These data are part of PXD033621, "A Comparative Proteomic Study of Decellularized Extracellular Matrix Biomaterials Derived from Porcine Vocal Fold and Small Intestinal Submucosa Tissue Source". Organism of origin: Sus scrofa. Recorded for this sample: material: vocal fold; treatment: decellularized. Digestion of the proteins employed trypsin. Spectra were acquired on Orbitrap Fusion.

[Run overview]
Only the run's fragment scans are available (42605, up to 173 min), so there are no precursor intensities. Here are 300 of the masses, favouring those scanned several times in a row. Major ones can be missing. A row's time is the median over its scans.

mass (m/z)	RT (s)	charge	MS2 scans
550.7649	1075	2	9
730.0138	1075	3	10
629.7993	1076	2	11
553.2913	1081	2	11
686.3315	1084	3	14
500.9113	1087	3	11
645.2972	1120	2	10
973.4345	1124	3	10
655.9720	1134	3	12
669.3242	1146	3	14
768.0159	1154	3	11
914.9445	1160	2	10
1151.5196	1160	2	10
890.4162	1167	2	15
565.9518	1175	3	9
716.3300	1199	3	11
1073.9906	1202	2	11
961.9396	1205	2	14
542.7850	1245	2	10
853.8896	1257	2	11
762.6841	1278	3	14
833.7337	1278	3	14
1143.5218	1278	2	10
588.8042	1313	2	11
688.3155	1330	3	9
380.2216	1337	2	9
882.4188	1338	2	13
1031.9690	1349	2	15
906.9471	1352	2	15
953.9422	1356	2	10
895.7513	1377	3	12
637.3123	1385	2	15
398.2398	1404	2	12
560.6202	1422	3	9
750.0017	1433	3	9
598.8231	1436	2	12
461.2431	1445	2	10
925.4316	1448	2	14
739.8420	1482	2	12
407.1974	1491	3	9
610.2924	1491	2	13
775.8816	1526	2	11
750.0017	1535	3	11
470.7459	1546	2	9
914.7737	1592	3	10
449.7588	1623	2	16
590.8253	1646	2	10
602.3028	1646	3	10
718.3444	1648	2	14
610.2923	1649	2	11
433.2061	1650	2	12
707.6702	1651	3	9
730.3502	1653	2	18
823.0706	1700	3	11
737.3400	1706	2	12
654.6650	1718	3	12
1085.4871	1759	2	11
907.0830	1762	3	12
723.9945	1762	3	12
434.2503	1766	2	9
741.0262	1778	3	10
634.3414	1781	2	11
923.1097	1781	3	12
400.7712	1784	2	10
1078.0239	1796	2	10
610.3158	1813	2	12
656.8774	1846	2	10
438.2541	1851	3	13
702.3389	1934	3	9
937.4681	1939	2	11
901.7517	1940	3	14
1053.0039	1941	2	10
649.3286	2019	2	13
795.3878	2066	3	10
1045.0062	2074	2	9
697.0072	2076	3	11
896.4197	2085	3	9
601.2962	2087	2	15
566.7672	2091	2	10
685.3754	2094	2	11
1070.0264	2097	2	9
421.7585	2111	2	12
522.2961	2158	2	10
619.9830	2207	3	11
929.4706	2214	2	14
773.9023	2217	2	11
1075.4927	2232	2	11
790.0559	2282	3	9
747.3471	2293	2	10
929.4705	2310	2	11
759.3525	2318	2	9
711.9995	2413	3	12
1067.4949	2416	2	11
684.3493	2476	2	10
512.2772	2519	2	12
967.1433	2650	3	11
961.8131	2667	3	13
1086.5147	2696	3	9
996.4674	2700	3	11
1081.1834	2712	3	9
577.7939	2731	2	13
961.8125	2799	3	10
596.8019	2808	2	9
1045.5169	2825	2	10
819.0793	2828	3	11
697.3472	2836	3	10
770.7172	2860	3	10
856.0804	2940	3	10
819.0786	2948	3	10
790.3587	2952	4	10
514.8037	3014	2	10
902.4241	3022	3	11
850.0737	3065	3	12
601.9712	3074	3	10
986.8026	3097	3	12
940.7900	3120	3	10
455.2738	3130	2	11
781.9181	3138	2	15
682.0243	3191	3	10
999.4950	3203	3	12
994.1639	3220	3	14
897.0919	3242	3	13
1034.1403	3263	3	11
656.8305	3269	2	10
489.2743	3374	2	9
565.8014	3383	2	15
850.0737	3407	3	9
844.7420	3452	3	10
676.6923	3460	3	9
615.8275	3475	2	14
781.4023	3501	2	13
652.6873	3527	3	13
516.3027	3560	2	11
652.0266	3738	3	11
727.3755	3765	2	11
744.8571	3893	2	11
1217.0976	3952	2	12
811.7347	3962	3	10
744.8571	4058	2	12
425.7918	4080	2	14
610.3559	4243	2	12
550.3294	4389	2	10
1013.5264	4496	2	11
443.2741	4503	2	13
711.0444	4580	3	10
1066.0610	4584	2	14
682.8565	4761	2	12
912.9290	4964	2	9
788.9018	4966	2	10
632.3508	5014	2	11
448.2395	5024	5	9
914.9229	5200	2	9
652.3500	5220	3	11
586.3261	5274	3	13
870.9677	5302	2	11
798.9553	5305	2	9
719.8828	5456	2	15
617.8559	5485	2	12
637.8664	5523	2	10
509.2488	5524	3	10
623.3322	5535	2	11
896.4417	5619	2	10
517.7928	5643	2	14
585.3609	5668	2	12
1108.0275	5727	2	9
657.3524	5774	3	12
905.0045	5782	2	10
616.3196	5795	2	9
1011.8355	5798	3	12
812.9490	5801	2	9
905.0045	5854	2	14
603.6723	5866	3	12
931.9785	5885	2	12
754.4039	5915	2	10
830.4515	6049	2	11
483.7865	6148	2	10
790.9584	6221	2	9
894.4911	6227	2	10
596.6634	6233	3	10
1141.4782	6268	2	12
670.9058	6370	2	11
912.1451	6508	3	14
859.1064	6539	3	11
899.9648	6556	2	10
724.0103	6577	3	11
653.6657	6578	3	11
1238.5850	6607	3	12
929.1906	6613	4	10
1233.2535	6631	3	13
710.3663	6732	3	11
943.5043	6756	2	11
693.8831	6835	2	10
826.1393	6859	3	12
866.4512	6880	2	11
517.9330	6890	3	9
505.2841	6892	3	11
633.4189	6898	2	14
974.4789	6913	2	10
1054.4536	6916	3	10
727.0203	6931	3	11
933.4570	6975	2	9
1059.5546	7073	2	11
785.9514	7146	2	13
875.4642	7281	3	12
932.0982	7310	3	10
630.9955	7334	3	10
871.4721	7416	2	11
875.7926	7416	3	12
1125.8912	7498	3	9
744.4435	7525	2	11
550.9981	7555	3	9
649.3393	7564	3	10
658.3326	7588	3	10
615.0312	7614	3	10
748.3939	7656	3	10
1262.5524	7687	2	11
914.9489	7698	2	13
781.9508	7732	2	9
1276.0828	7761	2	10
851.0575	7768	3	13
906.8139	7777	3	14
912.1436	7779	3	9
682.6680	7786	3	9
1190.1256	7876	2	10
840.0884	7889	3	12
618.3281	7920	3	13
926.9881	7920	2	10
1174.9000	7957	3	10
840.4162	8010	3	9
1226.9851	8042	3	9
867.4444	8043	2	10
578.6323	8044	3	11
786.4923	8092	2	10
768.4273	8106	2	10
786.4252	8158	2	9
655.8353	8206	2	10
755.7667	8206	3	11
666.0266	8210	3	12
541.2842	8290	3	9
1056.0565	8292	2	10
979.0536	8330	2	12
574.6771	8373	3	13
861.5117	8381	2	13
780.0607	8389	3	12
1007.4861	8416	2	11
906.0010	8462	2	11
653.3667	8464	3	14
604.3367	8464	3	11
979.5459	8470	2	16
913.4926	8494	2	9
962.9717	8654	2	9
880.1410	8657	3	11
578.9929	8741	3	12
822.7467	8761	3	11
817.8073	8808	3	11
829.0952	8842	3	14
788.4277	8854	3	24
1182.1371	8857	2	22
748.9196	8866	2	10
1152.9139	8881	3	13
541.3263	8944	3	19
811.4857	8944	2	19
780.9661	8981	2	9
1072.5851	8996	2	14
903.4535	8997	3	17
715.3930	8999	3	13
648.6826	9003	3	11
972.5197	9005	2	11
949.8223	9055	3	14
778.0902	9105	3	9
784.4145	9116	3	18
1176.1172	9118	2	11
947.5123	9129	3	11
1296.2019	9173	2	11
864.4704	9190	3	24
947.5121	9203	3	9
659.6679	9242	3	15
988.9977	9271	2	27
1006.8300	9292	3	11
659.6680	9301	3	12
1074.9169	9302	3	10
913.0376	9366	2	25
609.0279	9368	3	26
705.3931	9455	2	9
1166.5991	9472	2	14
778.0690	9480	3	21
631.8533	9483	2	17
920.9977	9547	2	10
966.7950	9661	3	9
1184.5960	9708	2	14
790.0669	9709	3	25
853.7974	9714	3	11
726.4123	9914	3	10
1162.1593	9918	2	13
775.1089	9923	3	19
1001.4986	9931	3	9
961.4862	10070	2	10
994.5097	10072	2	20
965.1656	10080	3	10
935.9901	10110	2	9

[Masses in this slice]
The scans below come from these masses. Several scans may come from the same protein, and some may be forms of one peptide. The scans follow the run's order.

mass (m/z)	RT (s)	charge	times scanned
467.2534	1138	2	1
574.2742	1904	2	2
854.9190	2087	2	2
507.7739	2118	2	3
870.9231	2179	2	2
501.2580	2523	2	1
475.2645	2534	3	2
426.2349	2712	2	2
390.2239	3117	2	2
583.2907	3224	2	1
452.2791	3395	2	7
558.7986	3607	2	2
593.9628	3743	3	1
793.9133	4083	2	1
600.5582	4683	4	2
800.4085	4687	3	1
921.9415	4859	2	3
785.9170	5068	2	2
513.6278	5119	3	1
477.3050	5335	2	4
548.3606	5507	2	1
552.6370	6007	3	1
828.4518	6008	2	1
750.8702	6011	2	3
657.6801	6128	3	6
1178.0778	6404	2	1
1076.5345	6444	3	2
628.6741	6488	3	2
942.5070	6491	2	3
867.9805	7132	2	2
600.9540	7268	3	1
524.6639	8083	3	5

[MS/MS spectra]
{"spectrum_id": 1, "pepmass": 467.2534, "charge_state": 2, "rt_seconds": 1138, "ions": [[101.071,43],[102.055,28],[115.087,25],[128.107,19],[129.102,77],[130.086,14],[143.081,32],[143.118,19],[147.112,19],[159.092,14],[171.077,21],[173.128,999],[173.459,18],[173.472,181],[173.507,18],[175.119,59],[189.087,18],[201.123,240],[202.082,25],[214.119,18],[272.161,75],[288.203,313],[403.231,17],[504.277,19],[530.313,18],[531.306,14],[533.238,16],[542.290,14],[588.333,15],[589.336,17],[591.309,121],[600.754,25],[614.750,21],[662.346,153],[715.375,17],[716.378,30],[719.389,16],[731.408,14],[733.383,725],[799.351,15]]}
Ions assigned:
y1 +R 175.119
y2 +I 288.203
y3 +D 403.231
y4 +T 504.277
y5 +S 591.309
y6 +A 662.346
y7 +A 733.383
b2 +TV 201.123
b3 +A 272.161
y7-H2O 715.375
a2 173.128
internal AA-CO 115.087
internal AA 143.081
internal ST-H2O 171.077
internal ST 189.087
Peptide: TVAASTDIR - 0.99

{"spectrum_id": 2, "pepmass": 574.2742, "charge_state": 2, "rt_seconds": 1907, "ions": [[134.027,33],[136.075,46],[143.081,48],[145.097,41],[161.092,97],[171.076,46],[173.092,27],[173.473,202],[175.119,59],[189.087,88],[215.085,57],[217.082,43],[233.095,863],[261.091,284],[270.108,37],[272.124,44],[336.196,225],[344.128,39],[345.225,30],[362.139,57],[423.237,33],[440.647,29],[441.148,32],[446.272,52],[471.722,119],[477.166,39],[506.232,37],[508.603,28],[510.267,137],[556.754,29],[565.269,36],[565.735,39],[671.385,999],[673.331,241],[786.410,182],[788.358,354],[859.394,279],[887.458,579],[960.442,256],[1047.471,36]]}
Ions assigned:
y1 +R 175.119
y3 +GL 345.225
y4 +T 446.272
y6 +PQ 671.385
y6++ 336.196
y7 +D 786.410
y8 +T 887.458
b2 +C(+58.01)V 261.091
b3 +T 362.139
b4 +D 477.166
b3-H2O 344.128
a1 134.027
a2 233.095
precursor-H2O++ 565.269
internal TD 217.082
Peptide: C(+58.01)VTDPQTGLR - 0.99
Probable co-eluting peptide: TSTADYSTFR, 2+, precursor 574.76. Ions: b2 189.087, y3 423.237, y4 510.267, y5 673.331, y6 788.358, y7 859.394, y8 960.442, y9 1047.471

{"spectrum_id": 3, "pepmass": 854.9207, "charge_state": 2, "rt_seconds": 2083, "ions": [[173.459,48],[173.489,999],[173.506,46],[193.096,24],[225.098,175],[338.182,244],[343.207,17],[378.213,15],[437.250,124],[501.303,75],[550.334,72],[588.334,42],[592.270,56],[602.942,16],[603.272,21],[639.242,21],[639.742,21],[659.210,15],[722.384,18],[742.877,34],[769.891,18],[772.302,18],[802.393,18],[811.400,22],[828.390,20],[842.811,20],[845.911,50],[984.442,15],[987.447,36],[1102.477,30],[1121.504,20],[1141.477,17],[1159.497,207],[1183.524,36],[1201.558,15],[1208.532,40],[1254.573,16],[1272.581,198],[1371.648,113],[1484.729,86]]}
Ions assigned:
y5 501.303
y6 +S 588.334
y9 +C(+58.01)TH 987.447
y10 +D 1102.477
y11 +G 1159.497
y12 +L 1272.581
y13 +V 1371.648
y14 +L 1484.729
y14++ 742.877
y15++ +H 811.400
b2 +SH 225.098
b3 +L 338.182
b4 +V 437.250
b5 +L 550.334
b7 +GD 722.384
b9 +C(+58.01)T 984.442
b10 +H 1121.504
b11 +S 1208.532
y11-H2O 1141.477
y12-H2O 1254.573
y15-H2O++ 802.393
precursor-H2O++ 845.911
Peptide: SHLVLGDC(+58.01)THSPGSLK - 0.99

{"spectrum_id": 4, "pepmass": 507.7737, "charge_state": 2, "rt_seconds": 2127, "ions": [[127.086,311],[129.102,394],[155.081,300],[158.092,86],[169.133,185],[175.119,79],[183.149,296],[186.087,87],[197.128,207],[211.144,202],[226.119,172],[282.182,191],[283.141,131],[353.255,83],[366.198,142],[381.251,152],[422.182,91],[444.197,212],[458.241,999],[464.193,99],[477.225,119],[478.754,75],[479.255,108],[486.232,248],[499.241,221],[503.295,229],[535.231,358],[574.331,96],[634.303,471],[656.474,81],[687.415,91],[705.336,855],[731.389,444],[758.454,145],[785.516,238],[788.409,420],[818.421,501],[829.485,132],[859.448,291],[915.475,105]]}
Ions assigned:
y1 +R 175.119
y3 +C(+58.01)Q 464.193
y4 +A 535.231
y5 +V 634.303
y6 +A 705.336
y7 +L 818.421
y8 +P 915.475
y8++ 458.241
b2 +VP 197.128
b4 +LA 381.251
y1-NH3 158.092
a2 169.133
a4 353.255
internal PL-CO 183.149
internal PL 211.144
internal PLA 282.182
Peptide: VPLAVAC(+58.01)QR - 0.99

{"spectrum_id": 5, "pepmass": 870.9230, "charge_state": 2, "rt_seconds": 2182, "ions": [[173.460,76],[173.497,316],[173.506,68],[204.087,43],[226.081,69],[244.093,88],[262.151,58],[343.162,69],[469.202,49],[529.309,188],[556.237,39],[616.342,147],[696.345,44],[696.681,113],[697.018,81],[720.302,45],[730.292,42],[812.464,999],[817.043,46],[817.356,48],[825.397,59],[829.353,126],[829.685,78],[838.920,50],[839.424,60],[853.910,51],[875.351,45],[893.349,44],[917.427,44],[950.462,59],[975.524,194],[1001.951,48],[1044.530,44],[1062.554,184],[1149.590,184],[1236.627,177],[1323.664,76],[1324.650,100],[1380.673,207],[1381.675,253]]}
Ions assigned:
y2 +SR 262.151
y5 +PAV 529.309
y6 +S 616.342
y8 +PV 812.464
y9 +Y 975.524
y10 +S 1062.554
y11 +S 1149.590
y12 +S 1236.627
y13 +S 1323.664
y14 +G 1380.673
b3-H2O 244.093
b4-H2O 343.162
y14 iso1 1381.675
Peptide: SSSVGSSSSYPVSPAVSR - 0.99

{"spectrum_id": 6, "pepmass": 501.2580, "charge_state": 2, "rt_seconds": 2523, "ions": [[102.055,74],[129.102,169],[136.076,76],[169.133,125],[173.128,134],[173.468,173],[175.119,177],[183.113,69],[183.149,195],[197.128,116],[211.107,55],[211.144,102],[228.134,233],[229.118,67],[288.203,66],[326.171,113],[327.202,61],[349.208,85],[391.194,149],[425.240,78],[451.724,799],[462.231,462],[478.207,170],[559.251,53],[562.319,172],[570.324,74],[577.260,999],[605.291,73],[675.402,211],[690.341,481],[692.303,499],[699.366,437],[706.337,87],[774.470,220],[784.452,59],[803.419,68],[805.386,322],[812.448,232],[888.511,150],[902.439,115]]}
Ions assigned:
y1 +R 175.119
y4 +AC(+58.01)A 478.207
y6 +DV 692.303
y7 +L 805.386
y8 +P 902.439
y8++ 451.724
b2 +VP 197.128
b4 +LD 425.240
a2 169.133
internal PLD 326.171
Peptide: VPLDVAC(+58.01)AR - 0.99
Probable co-eluting peptide: KIAEQELLDASER, 3+, precursor 501.27. Ions: y3 391.194, y4 462.231, b5 570.324, y5 577.260, y6 690.341, b6 699.366, b7 812.448

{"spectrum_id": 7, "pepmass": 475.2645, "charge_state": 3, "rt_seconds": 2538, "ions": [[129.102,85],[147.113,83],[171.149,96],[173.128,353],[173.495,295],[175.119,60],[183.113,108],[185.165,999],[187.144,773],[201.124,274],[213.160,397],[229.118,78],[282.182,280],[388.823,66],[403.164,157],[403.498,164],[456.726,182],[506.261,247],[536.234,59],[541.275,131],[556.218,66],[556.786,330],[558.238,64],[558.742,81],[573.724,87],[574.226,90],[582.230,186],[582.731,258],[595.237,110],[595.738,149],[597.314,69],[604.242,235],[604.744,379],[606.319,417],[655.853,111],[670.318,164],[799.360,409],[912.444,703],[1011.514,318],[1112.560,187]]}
Ions assigned:
y1 +K 147.113
y4 +HEQ 541.275
y5 +E 670.318
y6 +E 799.360
y7 +L 912.444
y7++ 456.726
y8 +V 1011.514
y8++ 506.261
y9 +T 1112.560
y9++ 556.786
y10++ +V 606.319
y11++ +V 655.853
b2 +IV 213.160
y1-H2O 129.102
y10-H2O++ 597.314
a2 185.165
internal VT-CO 173.128
internal VT-H2O 183.113
internal VT 201.124
Peptide: IVVTVLEEHEQK - 0.99

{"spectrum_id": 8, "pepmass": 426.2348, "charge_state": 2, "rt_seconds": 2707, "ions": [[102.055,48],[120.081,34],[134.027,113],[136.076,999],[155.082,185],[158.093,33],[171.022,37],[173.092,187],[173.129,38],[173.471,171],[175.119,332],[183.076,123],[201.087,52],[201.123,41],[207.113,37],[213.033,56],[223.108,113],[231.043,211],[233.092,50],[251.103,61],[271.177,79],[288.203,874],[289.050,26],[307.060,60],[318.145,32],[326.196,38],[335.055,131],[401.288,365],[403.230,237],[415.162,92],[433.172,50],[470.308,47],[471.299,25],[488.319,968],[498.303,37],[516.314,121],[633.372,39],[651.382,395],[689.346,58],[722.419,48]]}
Ions assigned:
y1 +R 175.119
y2 +L 288.203
y3 +L 401.288
y4 +S 488.319
y5 +Y 651.382
y5++ 326.196
y6 +A 722.419
b2 +EA 201.087
y1-NH3 158.093
y2-NH3 271.177
y4-H2O 470.308
y5-H2O 633.372
b2-H2O 183.076
b4-H2O 433.172
a1 102.055
a2 173.092
internal SL-CO 173.129
internal SL 201.123
internal YS-CO 223.108
internal YS-H2O 233.092
internal YS 251.103
immonium Y 136.076
Peptide: EAYSLLR - 0.99

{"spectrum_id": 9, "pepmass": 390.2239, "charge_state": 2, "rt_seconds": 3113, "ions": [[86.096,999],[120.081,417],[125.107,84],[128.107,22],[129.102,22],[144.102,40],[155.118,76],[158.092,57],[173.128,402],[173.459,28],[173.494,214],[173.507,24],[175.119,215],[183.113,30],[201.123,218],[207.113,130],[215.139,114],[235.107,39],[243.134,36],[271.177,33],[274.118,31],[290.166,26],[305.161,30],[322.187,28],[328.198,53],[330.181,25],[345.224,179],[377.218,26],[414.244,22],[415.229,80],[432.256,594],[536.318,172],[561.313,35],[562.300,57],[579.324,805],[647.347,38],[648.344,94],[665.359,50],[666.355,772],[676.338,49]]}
Ions assigned:
y1 +R 175.119
y3 +GL 345.224
y4 +S 432.256
y5 +F 579.324
y5++ 290.166
y6 +S 666.355
b2 +LS 201.123
y1-NH3 158.092
y2-NH3 271.177
y3-NH3 328.198
y4-H2O 414.244
y4-NH3 415.229
y5-H2O 561.313
y5-NH3 562.300
y6-H2O 648.344
b2-H2O 183.113
b3-H2O 330.181
a2 173.128
internal SF-CO 207.113
internal SF 235.107
immonium L/I 86.096
immonium F 120.081
Peptide: LSFSGLR - 0.99

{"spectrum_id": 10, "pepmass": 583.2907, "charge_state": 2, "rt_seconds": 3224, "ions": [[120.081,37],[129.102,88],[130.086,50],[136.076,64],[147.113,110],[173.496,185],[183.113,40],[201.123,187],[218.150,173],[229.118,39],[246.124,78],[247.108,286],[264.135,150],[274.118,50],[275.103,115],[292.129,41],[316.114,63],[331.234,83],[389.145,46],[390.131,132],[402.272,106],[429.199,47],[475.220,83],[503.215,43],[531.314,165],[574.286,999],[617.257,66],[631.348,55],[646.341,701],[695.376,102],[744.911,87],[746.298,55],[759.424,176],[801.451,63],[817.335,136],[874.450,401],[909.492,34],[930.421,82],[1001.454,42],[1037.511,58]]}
Ions assigned:
y1 +K 147.113
y2 +A 218.150
y3 +L 331.234
y4 +A 402.272
y5 +E 531.314
y6 +D 646.341
y7 +I 759.424
y8 +D 874.450
y9 +Y 1037.511
b2 +QY 292.129
y1-H2O 129.102
y1-NH3 130.086
y2-NH3 201.123
b2-H2O 274.118
b2-NH3 275.103
b3-H2O 389.145
b3-NH3 390.131
b4-NH3 503.215
b5-H2O 617.257
b6-H2O 746.298
b7-H2O 817.335
b8-H2O 930.421
b9-H2O 1001.454
a2 264.135
precursor-H2O++ 574.286
internal DI 229.118
internal DEA 316.114
internal IDEA 429.199
immonium Y 136.076
Peptide: QYDIDEALAK - 0.99

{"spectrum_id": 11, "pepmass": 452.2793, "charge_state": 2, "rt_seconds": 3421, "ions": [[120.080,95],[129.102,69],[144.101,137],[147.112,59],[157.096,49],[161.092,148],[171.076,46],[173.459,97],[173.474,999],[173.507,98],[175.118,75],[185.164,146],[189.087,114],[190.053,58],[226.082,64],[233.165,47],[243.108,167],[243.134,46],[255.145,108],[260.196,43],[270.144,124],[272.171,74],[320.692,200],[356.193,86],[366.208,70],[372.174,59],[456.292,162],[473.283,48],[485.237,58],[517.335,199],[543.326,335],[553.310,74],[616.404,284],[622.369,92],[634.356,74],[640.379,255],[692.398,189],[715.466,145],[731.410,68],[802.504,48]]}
Ions assigned:
y1 +K 147.112
y2 +L 260.196
y5 +GSL 517.335
y6 +V 616.404
y7 +V 715.466
y8 +S 802.504
b2 +TS 189.087
y1-H2O 129.102
b2-H2O 171.076
b3-H2O 270.144
a2 161.092
Peptide: TSVVGSLLK - 0.99
Probable co-eluting peptide: NQLEEVPSALPR, 3+, precursor 451.58. Ions: y1 175.118, b2 243.108, y2 272.171, b3 356.193, y4 456.292, b4 485.237, y5 543.326, y6 640.379

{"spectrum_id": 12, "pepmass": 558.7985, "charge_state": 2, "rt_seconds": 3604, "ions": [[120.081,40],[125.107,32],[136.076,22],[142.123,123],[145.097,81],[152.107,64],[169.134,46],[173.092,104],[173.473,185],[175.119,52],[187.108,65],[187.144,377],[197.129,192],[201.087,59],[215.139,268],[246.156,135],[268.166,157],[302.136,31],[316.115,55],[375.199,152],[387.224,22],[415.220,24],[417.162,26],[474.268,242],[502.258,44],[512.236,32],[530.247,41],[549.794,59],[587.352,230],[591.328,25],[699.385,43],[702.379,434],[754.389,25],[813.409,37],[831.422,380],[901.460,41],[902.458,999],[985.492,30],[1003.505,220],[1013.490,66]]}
Ions assigned:
y1 +R 175.119
y2 +A 246.156
y3 +E 375.199
y4 +V 474.268
y5 +L 587.352
y6 +D 702.379
y7 +E 831.422
y8 +A 902.458
y9 +T 1003.505
y9++ 502.258
b2 +LT 215.139
b4 +AE 415.220
b5 +D 530.247
y7-H2O 813.409
y9-H2O 985.492
b2-H2O 197.129
b3-H2O 268.166
b5-H2O 512.236
a2 187.144
a4 387.224
precursor-H2O++ 549.794
internal TA-CO 145.097
internal TA 173.092
internal AE 201.087
internal TAE 302.136
internal AED 316.115
internal TAED 417.162
Peptide: LTAEDLVEAR - 0.99

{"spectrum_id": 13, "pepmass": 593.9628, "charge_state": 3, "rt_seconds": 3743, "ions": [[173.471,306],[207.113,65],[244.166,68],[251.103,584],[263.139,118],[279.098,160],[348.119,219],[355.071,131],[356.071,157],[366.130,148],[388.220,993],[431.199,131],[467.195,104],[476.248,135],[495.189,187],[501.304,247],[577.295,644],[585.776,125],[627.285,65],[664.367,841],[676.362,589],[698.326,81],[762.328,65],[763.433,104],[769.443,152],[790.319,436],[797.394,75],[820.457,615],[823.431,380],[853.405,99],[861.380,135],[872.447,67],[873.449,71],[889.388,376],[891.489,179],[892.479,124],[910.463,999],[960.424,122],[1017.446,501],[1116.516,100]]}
Ions assigned:
y4 388.220
y5 +L 501.304
y6 +Y 664.367
y7 +V 763.433
y8 +G 820.457
y9 +A 891.489
b7 790.319
b8 +V 889.388
b9 +A 960.424
b10 +G 1017.446
b11 +V 1116.516
a7 762.328
internal VY 263.139
Peptide: YLHGTGC(+58.01)VAGVYLPGSK - 0.90

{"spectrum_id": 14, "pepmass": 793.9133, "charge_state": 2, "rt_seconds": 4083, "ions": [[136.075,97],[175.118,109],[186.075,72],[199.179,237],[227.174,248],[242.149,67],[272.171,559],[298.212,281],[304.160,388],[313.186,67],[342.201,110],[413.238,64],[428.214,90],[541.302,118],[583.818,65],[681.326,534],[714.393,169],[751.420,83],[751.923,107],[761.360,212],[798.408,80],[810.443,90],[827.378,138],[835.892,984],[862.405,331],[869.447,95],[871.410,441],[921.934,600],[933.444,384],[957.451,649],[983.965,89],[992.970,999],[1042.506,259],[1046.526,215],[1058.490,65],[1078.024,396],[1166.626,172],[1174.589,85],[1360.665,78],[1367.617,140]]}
Ions assigned:
y1 +R 175.118
y2 +P 272.171
y7 761.360
y8 +T 862.405
y9 +A 933.444
y10 +L 1046.526
y11 +Q 1174.589
b2 +LL 227.174
b3 +D 342.201
b4 +A 413.238
b5 +Q 541.302
y8-CH4SO 798.408
y9-CH4SO 869.447
a2 199.179
internal AQL 313.186
internal LDAQ 428.214
Peptide: LLDAQLATGGIM(+15.99)DPR - 0.99

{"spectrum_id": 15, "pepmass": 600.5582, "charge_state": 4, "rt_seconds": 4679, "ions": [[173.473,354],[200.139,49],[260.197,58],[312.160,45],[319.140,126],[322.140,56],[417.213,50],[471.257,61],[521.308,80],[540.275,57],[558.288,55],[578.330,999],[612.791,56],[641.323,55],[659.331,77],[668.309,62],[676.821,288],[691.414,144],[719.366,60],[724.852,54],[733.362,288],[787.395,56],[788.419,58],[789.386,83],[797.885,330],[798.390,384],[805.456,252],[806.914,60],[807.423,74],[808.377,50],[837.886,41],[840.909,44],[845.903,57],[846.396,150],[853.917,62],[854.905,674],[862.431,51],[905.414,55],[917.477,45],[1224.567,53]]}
Ions assigned:
y2 +IK 260.197
y4 +NF 521.308
y5 +G 578.330
y6 +I 691.414
y7 +N 805.456
y13++ 806.914
b4 471.257
b5 +S 558.288
b6 +T 659.331
b7 +Q 787.395
b10 +NWH 1224.567
b10++ 612.791
b11++ +Q 676.821
b12++ +L 733.362
b13++ +E 797.885
b14++ +N 854.905
y8-NH3 917.477
y14-NH3++ 862.431
b5-H2O 540.275
b6-H2O 641.323
b11-NH3++ 668.309
b12-NH3++ 724.852
b14-H2O++ 845.903
b14-NH3++ 846.396
internal GNF 319.140
b13++ iso1 798.390
y13++ iso1 807.423
Peptide: KVNESTQNWHQLENIGNFIK - 0.99

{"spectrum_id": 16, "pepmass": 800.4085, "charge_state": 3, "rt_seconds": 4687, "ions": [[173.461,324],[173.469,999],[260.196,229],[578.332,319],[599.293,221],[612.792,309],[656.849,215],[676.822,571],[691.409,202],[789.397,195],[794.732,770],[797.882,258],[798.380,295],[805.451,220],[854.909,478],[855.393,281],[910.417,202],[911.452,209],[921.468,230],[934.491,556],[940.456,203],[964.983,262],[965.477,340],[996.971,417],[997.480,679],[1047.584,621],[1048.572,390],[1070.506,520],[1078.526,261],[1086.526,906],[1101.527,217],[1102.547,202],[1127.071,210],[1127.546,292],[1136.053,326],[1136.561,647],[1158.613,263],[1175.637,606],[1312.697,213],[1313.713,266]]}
Same neutral mass as scan 15, in a different charge state and at about the same time. The peaks in common include that scan's b10++, b11++, b13++, b14++, y2, y5, y6 and y7.
Ions assigned:
y2 +IK 260.196
y5 +GNF 578.332
y6 +I 691.409
y7 +N 805.451
y8 +E 934.491
y9 +L 1047.584
y10 +Q 1175.637
y11 +H 1312.697
y11++ 656.849
y15++ 921.468
y16++ +S 964.983
y18++ +NE 1086.526
y19++ +V 1136.053
b10++ 612.792
b11++ +Q 676.822
b13++ +LE 797.882
b14++ +N 854.909
b15++ +I 911.452
b17++ +GN 996.971
b18++ +F 1070.506
b19++ +I 1127.071
y10-NH3 1158.613
y19-NH3++ 1127.546
precursor-NH3+++ 794.732
b13++ iso1 798.380
y16++ iso1 965.477
b17++ iso1 997.480
y19++ iso1 1136.561
Peptide: KVNESTQNWHQLENIGNFIK - 0.99

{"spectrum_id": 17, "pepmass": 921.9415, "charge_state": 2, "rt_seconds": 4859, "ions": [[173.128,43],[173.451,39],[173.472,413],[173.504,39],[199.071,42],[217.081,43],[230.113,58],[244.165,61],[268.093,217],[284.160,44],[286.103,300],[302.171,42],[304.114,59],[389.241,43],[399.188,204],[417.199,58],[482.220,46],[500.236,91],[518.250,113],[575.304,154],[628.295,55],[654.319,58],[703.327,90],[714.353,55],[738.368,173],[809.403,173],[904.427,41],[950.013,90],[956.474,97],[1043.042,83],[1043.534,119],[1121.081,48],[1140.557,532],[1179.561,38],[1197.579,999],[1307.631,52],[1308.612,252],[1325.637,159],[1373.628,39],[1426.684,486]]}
Ions assigned:
y3 +LEK 389.241
y5 +GE 575.304
y6 +Y 738.368
y7 +A 809.403
y8 +F 956.474
y10 +PS 1140.557
y11 +G 1197.579
y12 +Q 1325.637
y13 +T 1426.684
b2 +DT 217.081
b3 +S 304.114
b4 +I 417.199
b5 +T 518.250
b7 +QG 703.327
y11-H2O 1179.561
y12-H2O 1307.631
y12-NH3 1308.612
y12-H2O++ 654.319
b2-H2O 199.071
b3-H2O 286.103
b4-H2O 399.188
b5-H2O 500.236
b6-H2O 628.295
internal TQ 230.113
internal TSI-H2O 284.160
internal TSI 302.171
Peptide: DTSITQGPSFAYGELEK - 0.99

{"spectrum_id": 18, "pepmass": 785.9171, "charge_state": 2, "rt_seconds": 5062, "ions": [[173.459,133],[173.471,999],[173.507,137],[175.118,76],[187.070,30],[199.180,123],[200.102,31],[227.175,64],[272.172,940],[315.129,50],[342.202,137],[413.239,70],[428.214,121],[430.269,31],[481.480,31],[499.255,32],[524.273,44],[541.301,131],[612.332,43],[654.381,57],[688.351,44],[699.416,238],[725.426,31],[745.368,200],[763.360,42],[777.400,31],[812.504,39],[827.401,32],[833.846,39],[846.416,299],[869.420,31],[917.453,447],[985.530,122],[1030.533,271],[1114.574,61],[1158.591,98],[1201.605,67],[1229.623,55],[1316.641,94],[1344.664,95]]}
Against scan 14, the neutral mass is about 15.99 Da lighter. Shared peaks include that scan's b2, b3, b4, b5, y1 and y2. Moved by the same mass: scan 14's y7 to 745.368, y8 to 846.416, y9 to 917.453, y10 to 1030.533, y11 to 1158.591.
Ions assigned:
y1 +R 175.118
y2 +P 272.172
y6 688.351
y7 +G 745.368
y8 +T 846.416
y9 +A 917.453
y10 +L 1030.533
y11 +Q 1158.591
y12 +A 1229.623
y13 +D 1344.664
b2 +LL 227.175
b3 +D 342.202
b4 +A 413.239
b5 +Q 541.301
b6 +L 654.381
b7 +A 725.426
b5-NH3 524.273
a2 199.180
precursor-NH3++ 777.400
internal DA 187.070
internal AQ 200.102
internal DAQ 315.129
internal LDAQ 428.214
Peptide: LLDAQLATGGIMDPR - 0.99

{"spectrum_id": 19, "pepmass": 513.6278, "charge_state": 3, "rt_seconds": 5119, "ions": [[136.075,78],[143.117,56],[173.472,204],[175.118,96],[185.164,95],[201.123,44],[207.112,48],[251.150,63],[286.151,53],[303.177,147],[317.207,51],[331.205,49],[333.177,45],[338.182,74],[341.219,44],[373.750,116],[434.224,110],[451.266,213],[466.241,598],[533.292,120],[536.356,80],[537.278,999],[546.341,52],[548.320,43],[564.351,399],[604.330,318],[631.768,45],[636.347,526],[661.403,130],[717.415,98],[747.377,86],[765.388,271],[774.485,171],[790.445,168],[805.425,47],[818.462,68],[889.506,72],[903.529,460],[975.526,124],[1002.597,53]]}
Ions assigned:
y1 +R 175.118
y2 +Q 303.177
y3 +Y 466.241
y4 +A 537.278
y5 +V 636.347
y6 +E 765.388
y8 +PL 975.526
b2 +LS 201.123
b4 +IH 451.266
b5 +L 564.351
b6 +P 661.403
b6++ 331.205
b7 +L 774.485
b8 +E 903.529
b9 +V 1002.597
y2-NH3 286.151
y6-H2O 747.377
y10-H2O++ 604.330
b5-H2O 546.341
a5 536.356
internal IH 251.150
internal SIH 338.182
immonium Y 136.075
Peptide: LSIHLPLEVAYQR - 0.99
Probable co-eluting peptide: VIQYFATIAVTGEK, 3+, precursor 513.95. Ions: y3 333.177, b3 341.219, y4 434.224, y5 533.292, y7 717.415, y8 818.462

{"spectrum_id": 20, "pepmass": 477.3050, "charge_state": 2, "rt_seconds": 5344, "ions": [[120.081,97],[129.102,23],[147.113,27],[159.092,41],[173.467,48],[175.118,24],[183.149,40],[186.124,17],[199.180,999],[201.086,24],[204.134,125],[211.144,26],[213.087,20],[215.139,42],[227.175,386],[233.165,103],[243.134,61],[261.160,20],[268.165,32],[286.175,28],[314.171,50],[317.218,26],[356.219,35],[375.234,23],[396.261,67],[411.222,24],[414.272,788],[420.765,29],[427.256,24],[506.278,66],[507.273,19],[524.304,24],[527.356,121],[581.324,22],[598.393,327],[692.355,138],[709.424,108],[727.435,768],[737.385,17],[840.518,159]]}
Ions assigned:
y1 +K 147.113
y2 +G 204.134
y3 +L 317.218
y4 +P 414.272
y5 +L 527.356
y6 +A 598.393
y7 +E 727.435
y8 +L 840.518
y8++ 420.765
b2 +LL 227.175
b3 +E 356.219
b4 +A 427.256
y1-H2O 129.102
y2-H2O 186.124
y4-H2O 396.261
y7-H2O 709.424
a2 199.180
internal LP-CO 183.149
internal EA 201.086
internal LP 211.144
internal LE-CO 215.139
internal LE 243.134
internal PLG 268.165
internal LEA 314.171
internal EALP 411.222
Peptide: LLEALPLGK - 0.99

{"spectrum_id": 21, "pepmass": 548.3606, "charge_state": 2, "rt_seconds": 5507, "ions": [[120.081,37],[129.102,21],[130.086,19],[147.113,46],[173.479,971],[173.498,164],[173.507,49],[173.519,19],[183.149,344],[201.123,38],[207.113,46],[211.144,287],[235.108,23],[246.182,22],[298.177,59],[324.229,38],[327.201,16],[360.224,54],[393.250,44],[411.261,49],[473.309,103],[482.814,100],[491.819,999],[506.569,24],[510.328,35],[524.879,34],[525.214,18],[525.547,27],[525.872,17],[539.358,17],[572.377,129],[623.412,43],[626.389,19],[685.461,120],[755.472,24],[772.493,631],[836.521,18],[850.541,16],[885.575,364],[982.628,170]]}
Ions assigned:
y1 +K 147.113
y2 +V 246.182
y3 +N 360.224
y4 +L 473.309
y5 +V 572.377
y6 +L 685.461
y7 +S 772.493
y8 +L 885.575
y9 +P 982.628
y9++ 491.819
b2 +IP 211.144
b3 +L 324.229
b4 +S 411.261
b6 +LV 623.412
b8 +LN 850.541
y1-H2O 129.102
y1-NH3 130.086
y7-NH3 755.472
y9-H2O++ 482.814
b4-H2O 393.250
a2 183.149
precursor-H2O++ 539.358
internal LS 201.123
internal PLS 298.177
internal VLN 327.201
internal PLSLV 510.328
Peptide: IPLSLVLNVK - 0.99

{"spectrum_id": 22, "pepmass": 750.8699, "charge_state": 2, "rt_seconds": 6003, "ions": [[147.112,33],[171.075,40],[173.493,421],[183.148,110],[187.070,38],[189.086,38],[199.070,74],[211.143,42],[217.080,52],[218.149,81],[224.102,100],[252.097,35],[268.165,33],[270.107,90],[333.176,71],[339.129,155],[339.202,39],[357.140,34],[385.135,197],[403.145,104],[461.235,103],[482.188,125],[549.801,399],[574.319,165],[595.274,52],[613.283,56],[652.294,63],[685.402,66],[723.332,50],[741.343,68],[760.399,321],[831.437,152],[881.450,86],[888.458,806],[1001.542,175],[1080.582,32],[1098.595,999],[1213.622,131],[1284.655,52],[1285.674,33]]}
Ions assigned:
y1 +K 147.112
y2 +A 218.149
y3 +D 333.176
y4 +Q 461.235
y5 +L 574.319
y6 +W 760.399
y7 +A 831.437
y8 +G 888.458
y9 +L 1001.542
y10 +P 1098.595
y10++ 549.801
y11 +D 1213.622
y12 +A 1284.655
b2 +ES 217.080
b4 +AD 403.145
b6 +PL 613.283
b8 +GA 741.343
y10-H2O 1080.582
b2-H2O 199.070
b3-H2O 270.107
b4-H2O 385.135
b5-H2O 482.188
b6-H2O 595.274
b7-H2O 652.294
b8-H2O 723.332
a2 189.086
internal PL-CO 183.148
internal AD 187.070
internal PL 211.143
internal PLG 268.165
internal PLGA 339.202
Peptide: ESADPLGAWLQDAK - 0.99

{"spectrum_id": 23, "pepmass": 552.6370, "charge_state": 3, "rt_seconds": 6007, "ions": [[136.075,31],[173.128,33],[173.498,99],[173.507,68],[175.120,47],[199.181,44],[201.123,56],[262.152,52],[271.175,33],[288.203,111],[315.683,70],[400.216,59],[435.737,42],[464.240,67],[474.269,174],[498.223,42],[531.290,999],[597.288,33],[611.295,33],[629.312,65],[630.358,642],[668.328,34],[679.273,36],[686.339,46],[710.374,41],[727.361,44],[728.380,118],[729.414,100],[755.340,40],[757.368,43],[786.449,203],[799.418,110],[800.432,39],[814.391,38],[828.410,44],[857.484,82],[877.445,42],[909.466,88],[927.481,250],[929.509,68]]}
Ions assigned:
y1 +R 175.120
y2 +L 288.203
y4 +GE 474.269
y5 +G 531.290
y6 +V 630.358
y6++ 315.683
y8 +GV 786.449
y9 +A 857.484
b2 +LS 201.123
b6 629.312
b7 +V 728.380
b8 +A 799.418
b10 +AG 927.481
y2-NH3 271.175
y3-NH3 400.216
b7-H2O 710.374
b10-H2O 909.466
a2 173.128
Peptide: LSVEEAVAAGVVGGELR - 0.99

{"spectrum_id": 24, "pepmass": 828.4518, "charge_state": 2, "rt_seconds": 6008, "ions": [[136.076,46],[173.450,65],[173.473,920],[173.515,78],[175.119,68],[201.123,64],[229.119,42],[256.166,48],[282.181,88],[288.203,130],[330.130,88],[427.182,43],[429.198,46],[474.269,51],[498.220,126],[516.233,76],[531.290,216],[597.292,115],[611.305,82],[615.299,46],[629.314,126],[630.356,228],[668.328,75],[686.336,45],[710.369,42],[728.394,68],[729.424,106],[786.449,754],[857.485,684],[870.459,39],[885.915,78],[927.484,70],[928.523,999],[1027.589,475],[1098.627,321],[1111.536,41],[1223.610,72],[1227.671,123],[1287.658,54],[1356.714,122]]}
Same neutral mass as scan 23, at another charge and at about the same time. Recurring here: that scan's b10, y1, y2, y4, y5, y6, y8 and y9.
Ions assigned:
y1 +R 175.119
y2 +L 288.203
y4 +GE 474.269
y5 +G 531.290
y6 +V 630.356
y7 +V 729.424
y8 +G 786.449
y9 +A 857.485
y10 +A 928.523
y11 +V 1027.589
y12 +A 1098.627
y13 +E 1227.671
y14 +E 1356.714
b2 +LS 201.123
b6 629.314
b9 +VAA 870.459
b10 +G 927.484
b3-H2O 282.181
b6-H2O 611.305
b7-H2O 710.369
internal VE 229.119
internal GVV 256.166
internal EEA 330.130
internal VEEA 429.198
Peptide: LSVEEAVAAGVVGGELR - 0.99

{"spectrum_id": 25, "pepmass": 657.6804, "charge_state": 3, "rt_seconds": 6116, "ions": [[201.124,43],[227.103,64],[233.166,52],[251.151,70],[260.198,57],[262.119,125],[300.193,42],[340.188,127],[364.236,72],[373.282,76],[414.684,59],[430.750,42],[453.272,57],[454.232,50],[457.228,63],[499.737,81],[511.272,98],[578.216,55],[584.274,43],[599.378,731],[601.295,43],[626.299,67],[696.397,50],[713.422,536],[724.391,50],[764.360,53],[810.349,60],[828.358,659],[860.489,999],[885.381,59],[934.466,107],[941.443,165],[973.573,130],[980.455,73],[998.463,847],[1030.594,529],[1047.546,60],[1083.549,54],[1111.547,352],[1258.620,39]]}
Ions assigned:
y2 +LK 260.198
y3 +L 373.282
y5 +PE 599.378
y5++ 300.193
y6 +N 713.422
y7 +F 860.489
y7++ 430.750
y8 +L 973.573
y9 +G 1030.594
b2 +IH 251.151
b3 +L 364.236
b4 +M(+15.99) 511.272
y6-NH3 696.397
b7-NH3 810.349
b9-NH3 980.455
internal PE 227.103
internal FN 262.119
internal PEL 340.188
internal PELL 453.272
internal NPEL 454.232
Peptide: IHLM(+15.99)NSDIGLFNPELLK picked at isotope +1 - 0.90

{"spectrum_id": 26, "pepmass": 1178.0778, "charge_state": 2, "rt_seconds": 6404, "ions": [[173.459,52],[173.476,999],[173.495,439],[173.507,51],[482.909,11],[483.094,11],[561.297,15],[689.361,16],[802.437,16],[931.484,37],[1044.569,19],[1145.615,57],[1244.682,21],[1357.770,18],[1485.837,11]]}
Ions assigned:
y5 561.297
y6 +Q 689.361
y7 +L 802.437
y8 +E 931.484
y9 +L 1044.569
y10 +T 1145.615
y11 +V 1244.682
y12 +L 1357.770
y13 +Q 1485.837
Peptide: TTFGGSC(+58.01)SAQLVTLELQGESLR - 0.90

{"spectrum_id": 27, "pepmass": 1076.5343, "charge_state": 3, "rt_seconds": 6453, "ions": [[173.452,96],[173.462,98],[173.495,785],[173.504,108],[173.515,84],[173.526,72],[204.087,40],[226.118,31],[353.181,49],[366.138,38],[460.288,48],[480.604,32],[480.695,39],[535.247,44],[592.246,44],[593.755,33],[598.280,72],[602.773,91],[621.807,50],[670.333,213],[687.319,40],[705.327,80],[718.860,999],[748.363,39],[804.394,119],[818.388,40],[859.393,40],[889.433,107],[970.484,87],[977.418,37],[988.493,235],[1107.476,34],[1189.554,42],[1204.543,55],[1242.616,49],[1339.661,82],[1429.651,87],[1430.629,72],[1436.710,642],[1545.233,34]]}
Ions assigned:
y4 460.288
y11 1242.616
y11++ 621.807
y12 +P 1339.661
y12++ 670.333
y13 +P 1436.710
y13++ 718.860
b9 818.388
b10 +A 889.433
b11 +V 988.493
b11-H2O 970.484
internal PSVC(+58.01)F 592.246
internal PSVC(+58.01)FL 705.327
Peptide: VLSSSGSEAAVPSVC(+58.01)FLVPPPNQEAQDAITR - 0.60

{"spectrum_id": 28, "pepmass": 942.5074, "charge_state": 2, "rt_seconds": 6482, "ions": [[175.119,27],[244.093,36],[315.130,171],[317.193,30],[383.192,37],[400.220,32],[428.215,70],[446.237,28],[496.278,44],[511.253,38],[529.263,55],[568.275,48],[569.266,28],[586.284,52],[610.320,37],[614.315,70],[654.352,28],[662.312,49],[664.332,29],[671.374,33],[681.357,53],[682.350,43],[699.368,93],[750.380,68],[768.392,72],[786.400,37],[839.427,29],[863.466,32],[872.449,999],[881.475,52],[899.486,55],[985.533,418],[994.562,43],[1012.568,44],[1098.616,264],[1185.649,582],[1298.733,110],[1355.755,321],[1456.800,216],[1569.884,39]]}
Ions assigned:
y1 +R 175.119
y3 +AA 317.193
y4 +E 446.237
y6 +SE 662.312
y8 +PL 872.449
y9 +L 985.533
y10 +L 1098.616
y11 +S 1185.649
y12 +L 1298.733
y13 +G 1355.755
y14 +T 1456.800
y15 +L 1569.884
b3 +ADQ 315.130
b4 +L 428.215
b5 +T 529.263
b6 +G 586.284
b7 +L 699.368
b8 +S 786.400
b9 +L 899.486
b10 +L 1012.568
b5-H2O 511.253
b6-H2O 568.275
b7-H2O 681.357
b8-H2O 768.392
b9-H2O 881.475
b10-H2O 994.562
a4 400.220
a7 671.374
internal DQ 244.093
Peptide: ADQLTGLSLLPLSEEAAR - 0.99

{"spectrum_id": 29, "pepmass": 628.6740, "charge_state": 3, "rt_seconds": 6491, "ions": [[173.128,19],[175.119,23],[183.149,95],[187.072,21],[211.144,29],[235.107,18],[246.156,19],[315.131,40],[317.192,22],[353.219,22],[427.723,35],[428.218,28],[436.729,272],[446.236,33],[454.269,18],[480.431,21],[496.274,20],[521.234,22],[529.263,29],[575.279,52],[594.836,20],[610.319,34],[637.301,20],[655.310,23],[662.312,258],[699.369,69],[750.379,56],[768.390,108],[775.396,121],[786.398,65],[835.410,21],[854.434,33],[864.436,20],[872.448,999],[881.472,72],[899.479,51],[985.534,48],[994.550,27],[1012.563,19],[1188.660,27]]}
Same neutral mass as scan 28, in a different charge state and at about the same time. The peaks in common include that scan's b9, b10, y1, y3, y4, y6, y8 and y9.
Ions assigned:
y1 +R 175.119
y2 +A 246.156
y3 +A 317.192
y4 +E 446.236
y5 +E 575.279
y6 +S 662.312
y7 +L 775.396
y8 +P 872.448
y8++ 436.729
y9 +L 985.534
b2 +AD 187.072
b3 +Q 315.131
b4 +L 428.218
b5 +T 529.263
b7 +GL 699.369
b8 +S 786.398
b9 +L 899.479
b10 +L 1012.563
y8-H2O 854.434
y8-H2O++ 427.723
b8-H2O 768.390
b9-H2O 881.472
b10-H2O 994.550
internal LP-CO 183.149
internal LP 211.144
Peptide: ADQLTGLSLLPLSEEAAR - 0.99

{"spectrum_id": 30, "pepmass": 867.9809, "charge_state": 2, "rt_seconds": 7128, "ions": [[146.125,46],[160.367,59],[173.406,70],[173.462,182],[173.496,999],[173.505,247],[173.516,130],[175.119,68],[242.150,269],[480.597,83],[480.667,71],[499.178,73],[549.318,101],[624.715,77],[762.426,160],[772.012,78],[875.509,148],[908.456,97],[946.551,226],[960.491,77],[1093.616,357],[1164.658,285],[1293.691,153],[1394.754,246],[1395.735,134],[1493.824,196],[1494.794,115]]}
Ions assigned:
y1 +R 175.119
y4 +FQV 549.318
y6 +NV 762.426
y7 +L 875.509
y8 +A 946.551
y9 +F 1093.616
y10 +A 1164.658
y11 +E 1293.691
y12 +T 1394.754
y13 +V 1493.824
b2 +LQ 242.150
Peptide: LQVTEAFALNVFQVR - 0.99

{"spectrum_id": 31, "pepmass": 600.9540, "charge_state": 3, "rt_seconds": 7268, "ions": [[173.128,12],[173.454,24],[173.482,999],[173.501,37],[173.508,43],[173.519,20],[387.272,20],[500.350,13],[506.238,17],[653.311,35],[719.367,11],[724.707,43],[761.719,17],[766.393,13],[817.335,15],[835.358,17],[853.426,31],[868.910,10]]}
Ions assigned:
y4 506.238
y5 +F 653.311
y6 +L 766.393
y7 +S 853.426
b7 835.358
b7-H2O 817.335
Peptide: DPYTEQTISLFEAMR - 0.90

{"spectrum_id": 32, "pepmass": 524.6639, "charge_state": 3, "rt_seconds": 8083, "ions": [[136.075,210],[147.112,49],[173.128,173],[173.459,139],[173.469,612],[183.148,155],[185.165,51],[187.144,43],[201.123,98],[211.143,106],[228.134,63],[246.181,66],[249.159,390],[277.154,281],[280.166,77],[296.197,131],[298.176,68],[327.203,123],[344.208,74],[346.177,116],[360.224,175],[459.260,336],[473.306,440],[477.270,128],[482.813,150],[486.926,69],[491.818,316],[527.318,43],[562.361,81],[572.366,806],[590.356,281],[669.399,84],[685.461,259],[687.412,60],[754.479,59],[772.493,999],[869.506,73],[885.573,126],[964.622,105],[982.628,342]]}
Compared with scan 21, this peptide measures about 476.26 Da heavier. The peaks in common include scan 21's y2, y3, y4, y6, y7, y8, y9 and y9++. Moved by the same mass: scan 21's b2 to 687.412 (b6 here).
Ions assigned:
y1 +K 147.112
y2 +V 246.181
y3 +N 360.224
y4 +L 473.306
y6 +LV 685.461
y7 +S 772.493
y8 +L 885.573
y9 +P 982.628
y9++ 491.818
b2 +LY 277.154
b4 +VT 477.270
b5 +I 590.356
b6 +P 687.412
y7-H2O 754.479
y9-H2O 964.622
y9-H2O++ 482.813
b4-H2O 459.260
b6-H2O 669.399
b8-H2O 869.506
a2 249.159
a5 562.361
internal VT-CO 173.128
internal IP-CO 183.148
internal VT 201.123
internal IP 211.143
internal LN 228.134
internal PLS-H2O 280.166
internal PLS 298.176
internal VLN 327.203
immonium Y 136.075
Peptide: LYVTIPLSLVLNVK - 0.99

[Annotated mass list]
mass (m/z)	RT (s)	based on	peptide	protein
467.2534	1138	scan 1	TVAASTDIR	LAMP1
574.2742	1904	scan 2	C(+58.01)VTDPQTGLR	Plectin (A0A480IPA8)
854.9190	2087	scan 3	SHLVLGDC(+58.01)THSPGSLK	BPIFA1
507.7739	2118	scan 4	VPLAVAC(+58.01)QR	Plectin (A0A480IPA8)
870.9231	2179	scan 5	SSSVGSSSSYPVSPAVSR	Plectin (A0A480IPA8)
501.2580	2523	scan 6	VPLDVAC(+58.01)AR	Plectin (A0A480IPA8)
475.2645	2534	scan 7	IVVTVLEEHEQK	Plectin (A0A480IPA8)
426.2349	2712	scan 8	EAYSLLR	Plectin (A0A480IPA8)
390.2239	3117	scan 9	LSFSGLR	Plectin (A0A480IPA8)
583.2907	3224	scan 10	QYDIDEALAK	Plectin (A0A480IPA8)
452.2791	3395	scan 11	TSVVGSLLK	BPIFA1
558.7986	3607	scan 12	LTAEDLVEAR	Plectin (A0A480IPA8)
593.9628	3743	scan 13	YLHGTGC(+58.01)VAGVYLPGSK	Plectin (A0A480IPA8)
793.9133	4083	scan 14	LLDAQLATGGIM(+15.99)DPR	Plectin (A0A480IPA8)
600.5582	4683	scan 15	KVNESTQNWHQLENIGNFIK	CNN1
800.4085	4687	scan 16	KVNESTQNWHQLENIGNFIK	CNN1
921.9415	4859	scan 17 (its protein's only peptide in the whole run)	DTSITQGPSFAYGELEK	Myosin-11 (A0A480PTG0) (rests on one peptide)
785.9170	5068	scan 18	LLDAQLATGGIMDPR	Plectin (A0A480IPA8)
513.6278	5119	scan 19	LSIHLPLEVAYQR	Plectin (A0A480IPA8)
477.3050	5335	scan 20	LLEALPLGK	BPIFA1
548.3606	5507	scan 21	IPLSLVLNVK	BPIFA1
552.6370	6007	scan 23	LSVEEAVAAGVVGGELR	a variant or close relative of Plectin (A0A480IPA8)
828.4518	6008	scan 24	LSVEEAVAAGVVGGELR	a variant or close relative of Plectin (A0A480IPA8)
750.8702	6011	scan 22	ESADPLGAWLQDAK	Plectin (A0A480IPA8)
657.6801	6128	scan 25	IHLM(+15.99)NSDIGLFNPELLK picked at isotope +1	BPIFB1
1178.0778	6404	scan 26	TTFGGSC(+58.01)SAQLVTLELQGESLR	LAMP1
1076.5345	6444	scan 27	VLSSSGSEAAVPSVC(+58.01)FLVPPPNQEAQDAITR (uncertain)	Plectin (A0A480IPA8), if the peptide is right
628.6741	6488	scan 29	ADQLTGLSLLPLSEEAAR	Plectin (A0A480IPA8)
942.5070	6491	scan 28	ADQLTGLSLLPLSEEAAR	Plectin (A0A480IPA8)
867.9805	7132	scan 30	LQVTEAFALNVFQVR	LAMP1
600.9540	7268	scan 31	DPYTEQTISLFEAMR	Plectin (A0A480IPA8)
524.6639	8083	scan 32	LYVTIPLSLVLNVK	BPIFA1

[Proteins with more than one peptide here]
- Scans 1, 26 and 30: 3 peptides of Lysosome-associated membrane glycoprotein 1 (LAMP1, A0A8D1DTS3). These scans cover residues 135-143, 259-280 and 340-354 of its 413 residues.
- Scans 2, 4, 5, 6, 7, 8, 9, 10, 12, 13, 14, 18, 19, 22, 23, 24, 28, 29 and 31: 16 peptides of Plectin (A0A480IPA8) or of its close relatives. Scan 27 may belong here too.
- Scans 3, 11, 20, 21 and 32: 5 peptides of BPI fold-containing family A member 1 (BPIFA1, Q5XW65). These scans cover residues 20-28, 123-145 and 166-181 of its 249 residues.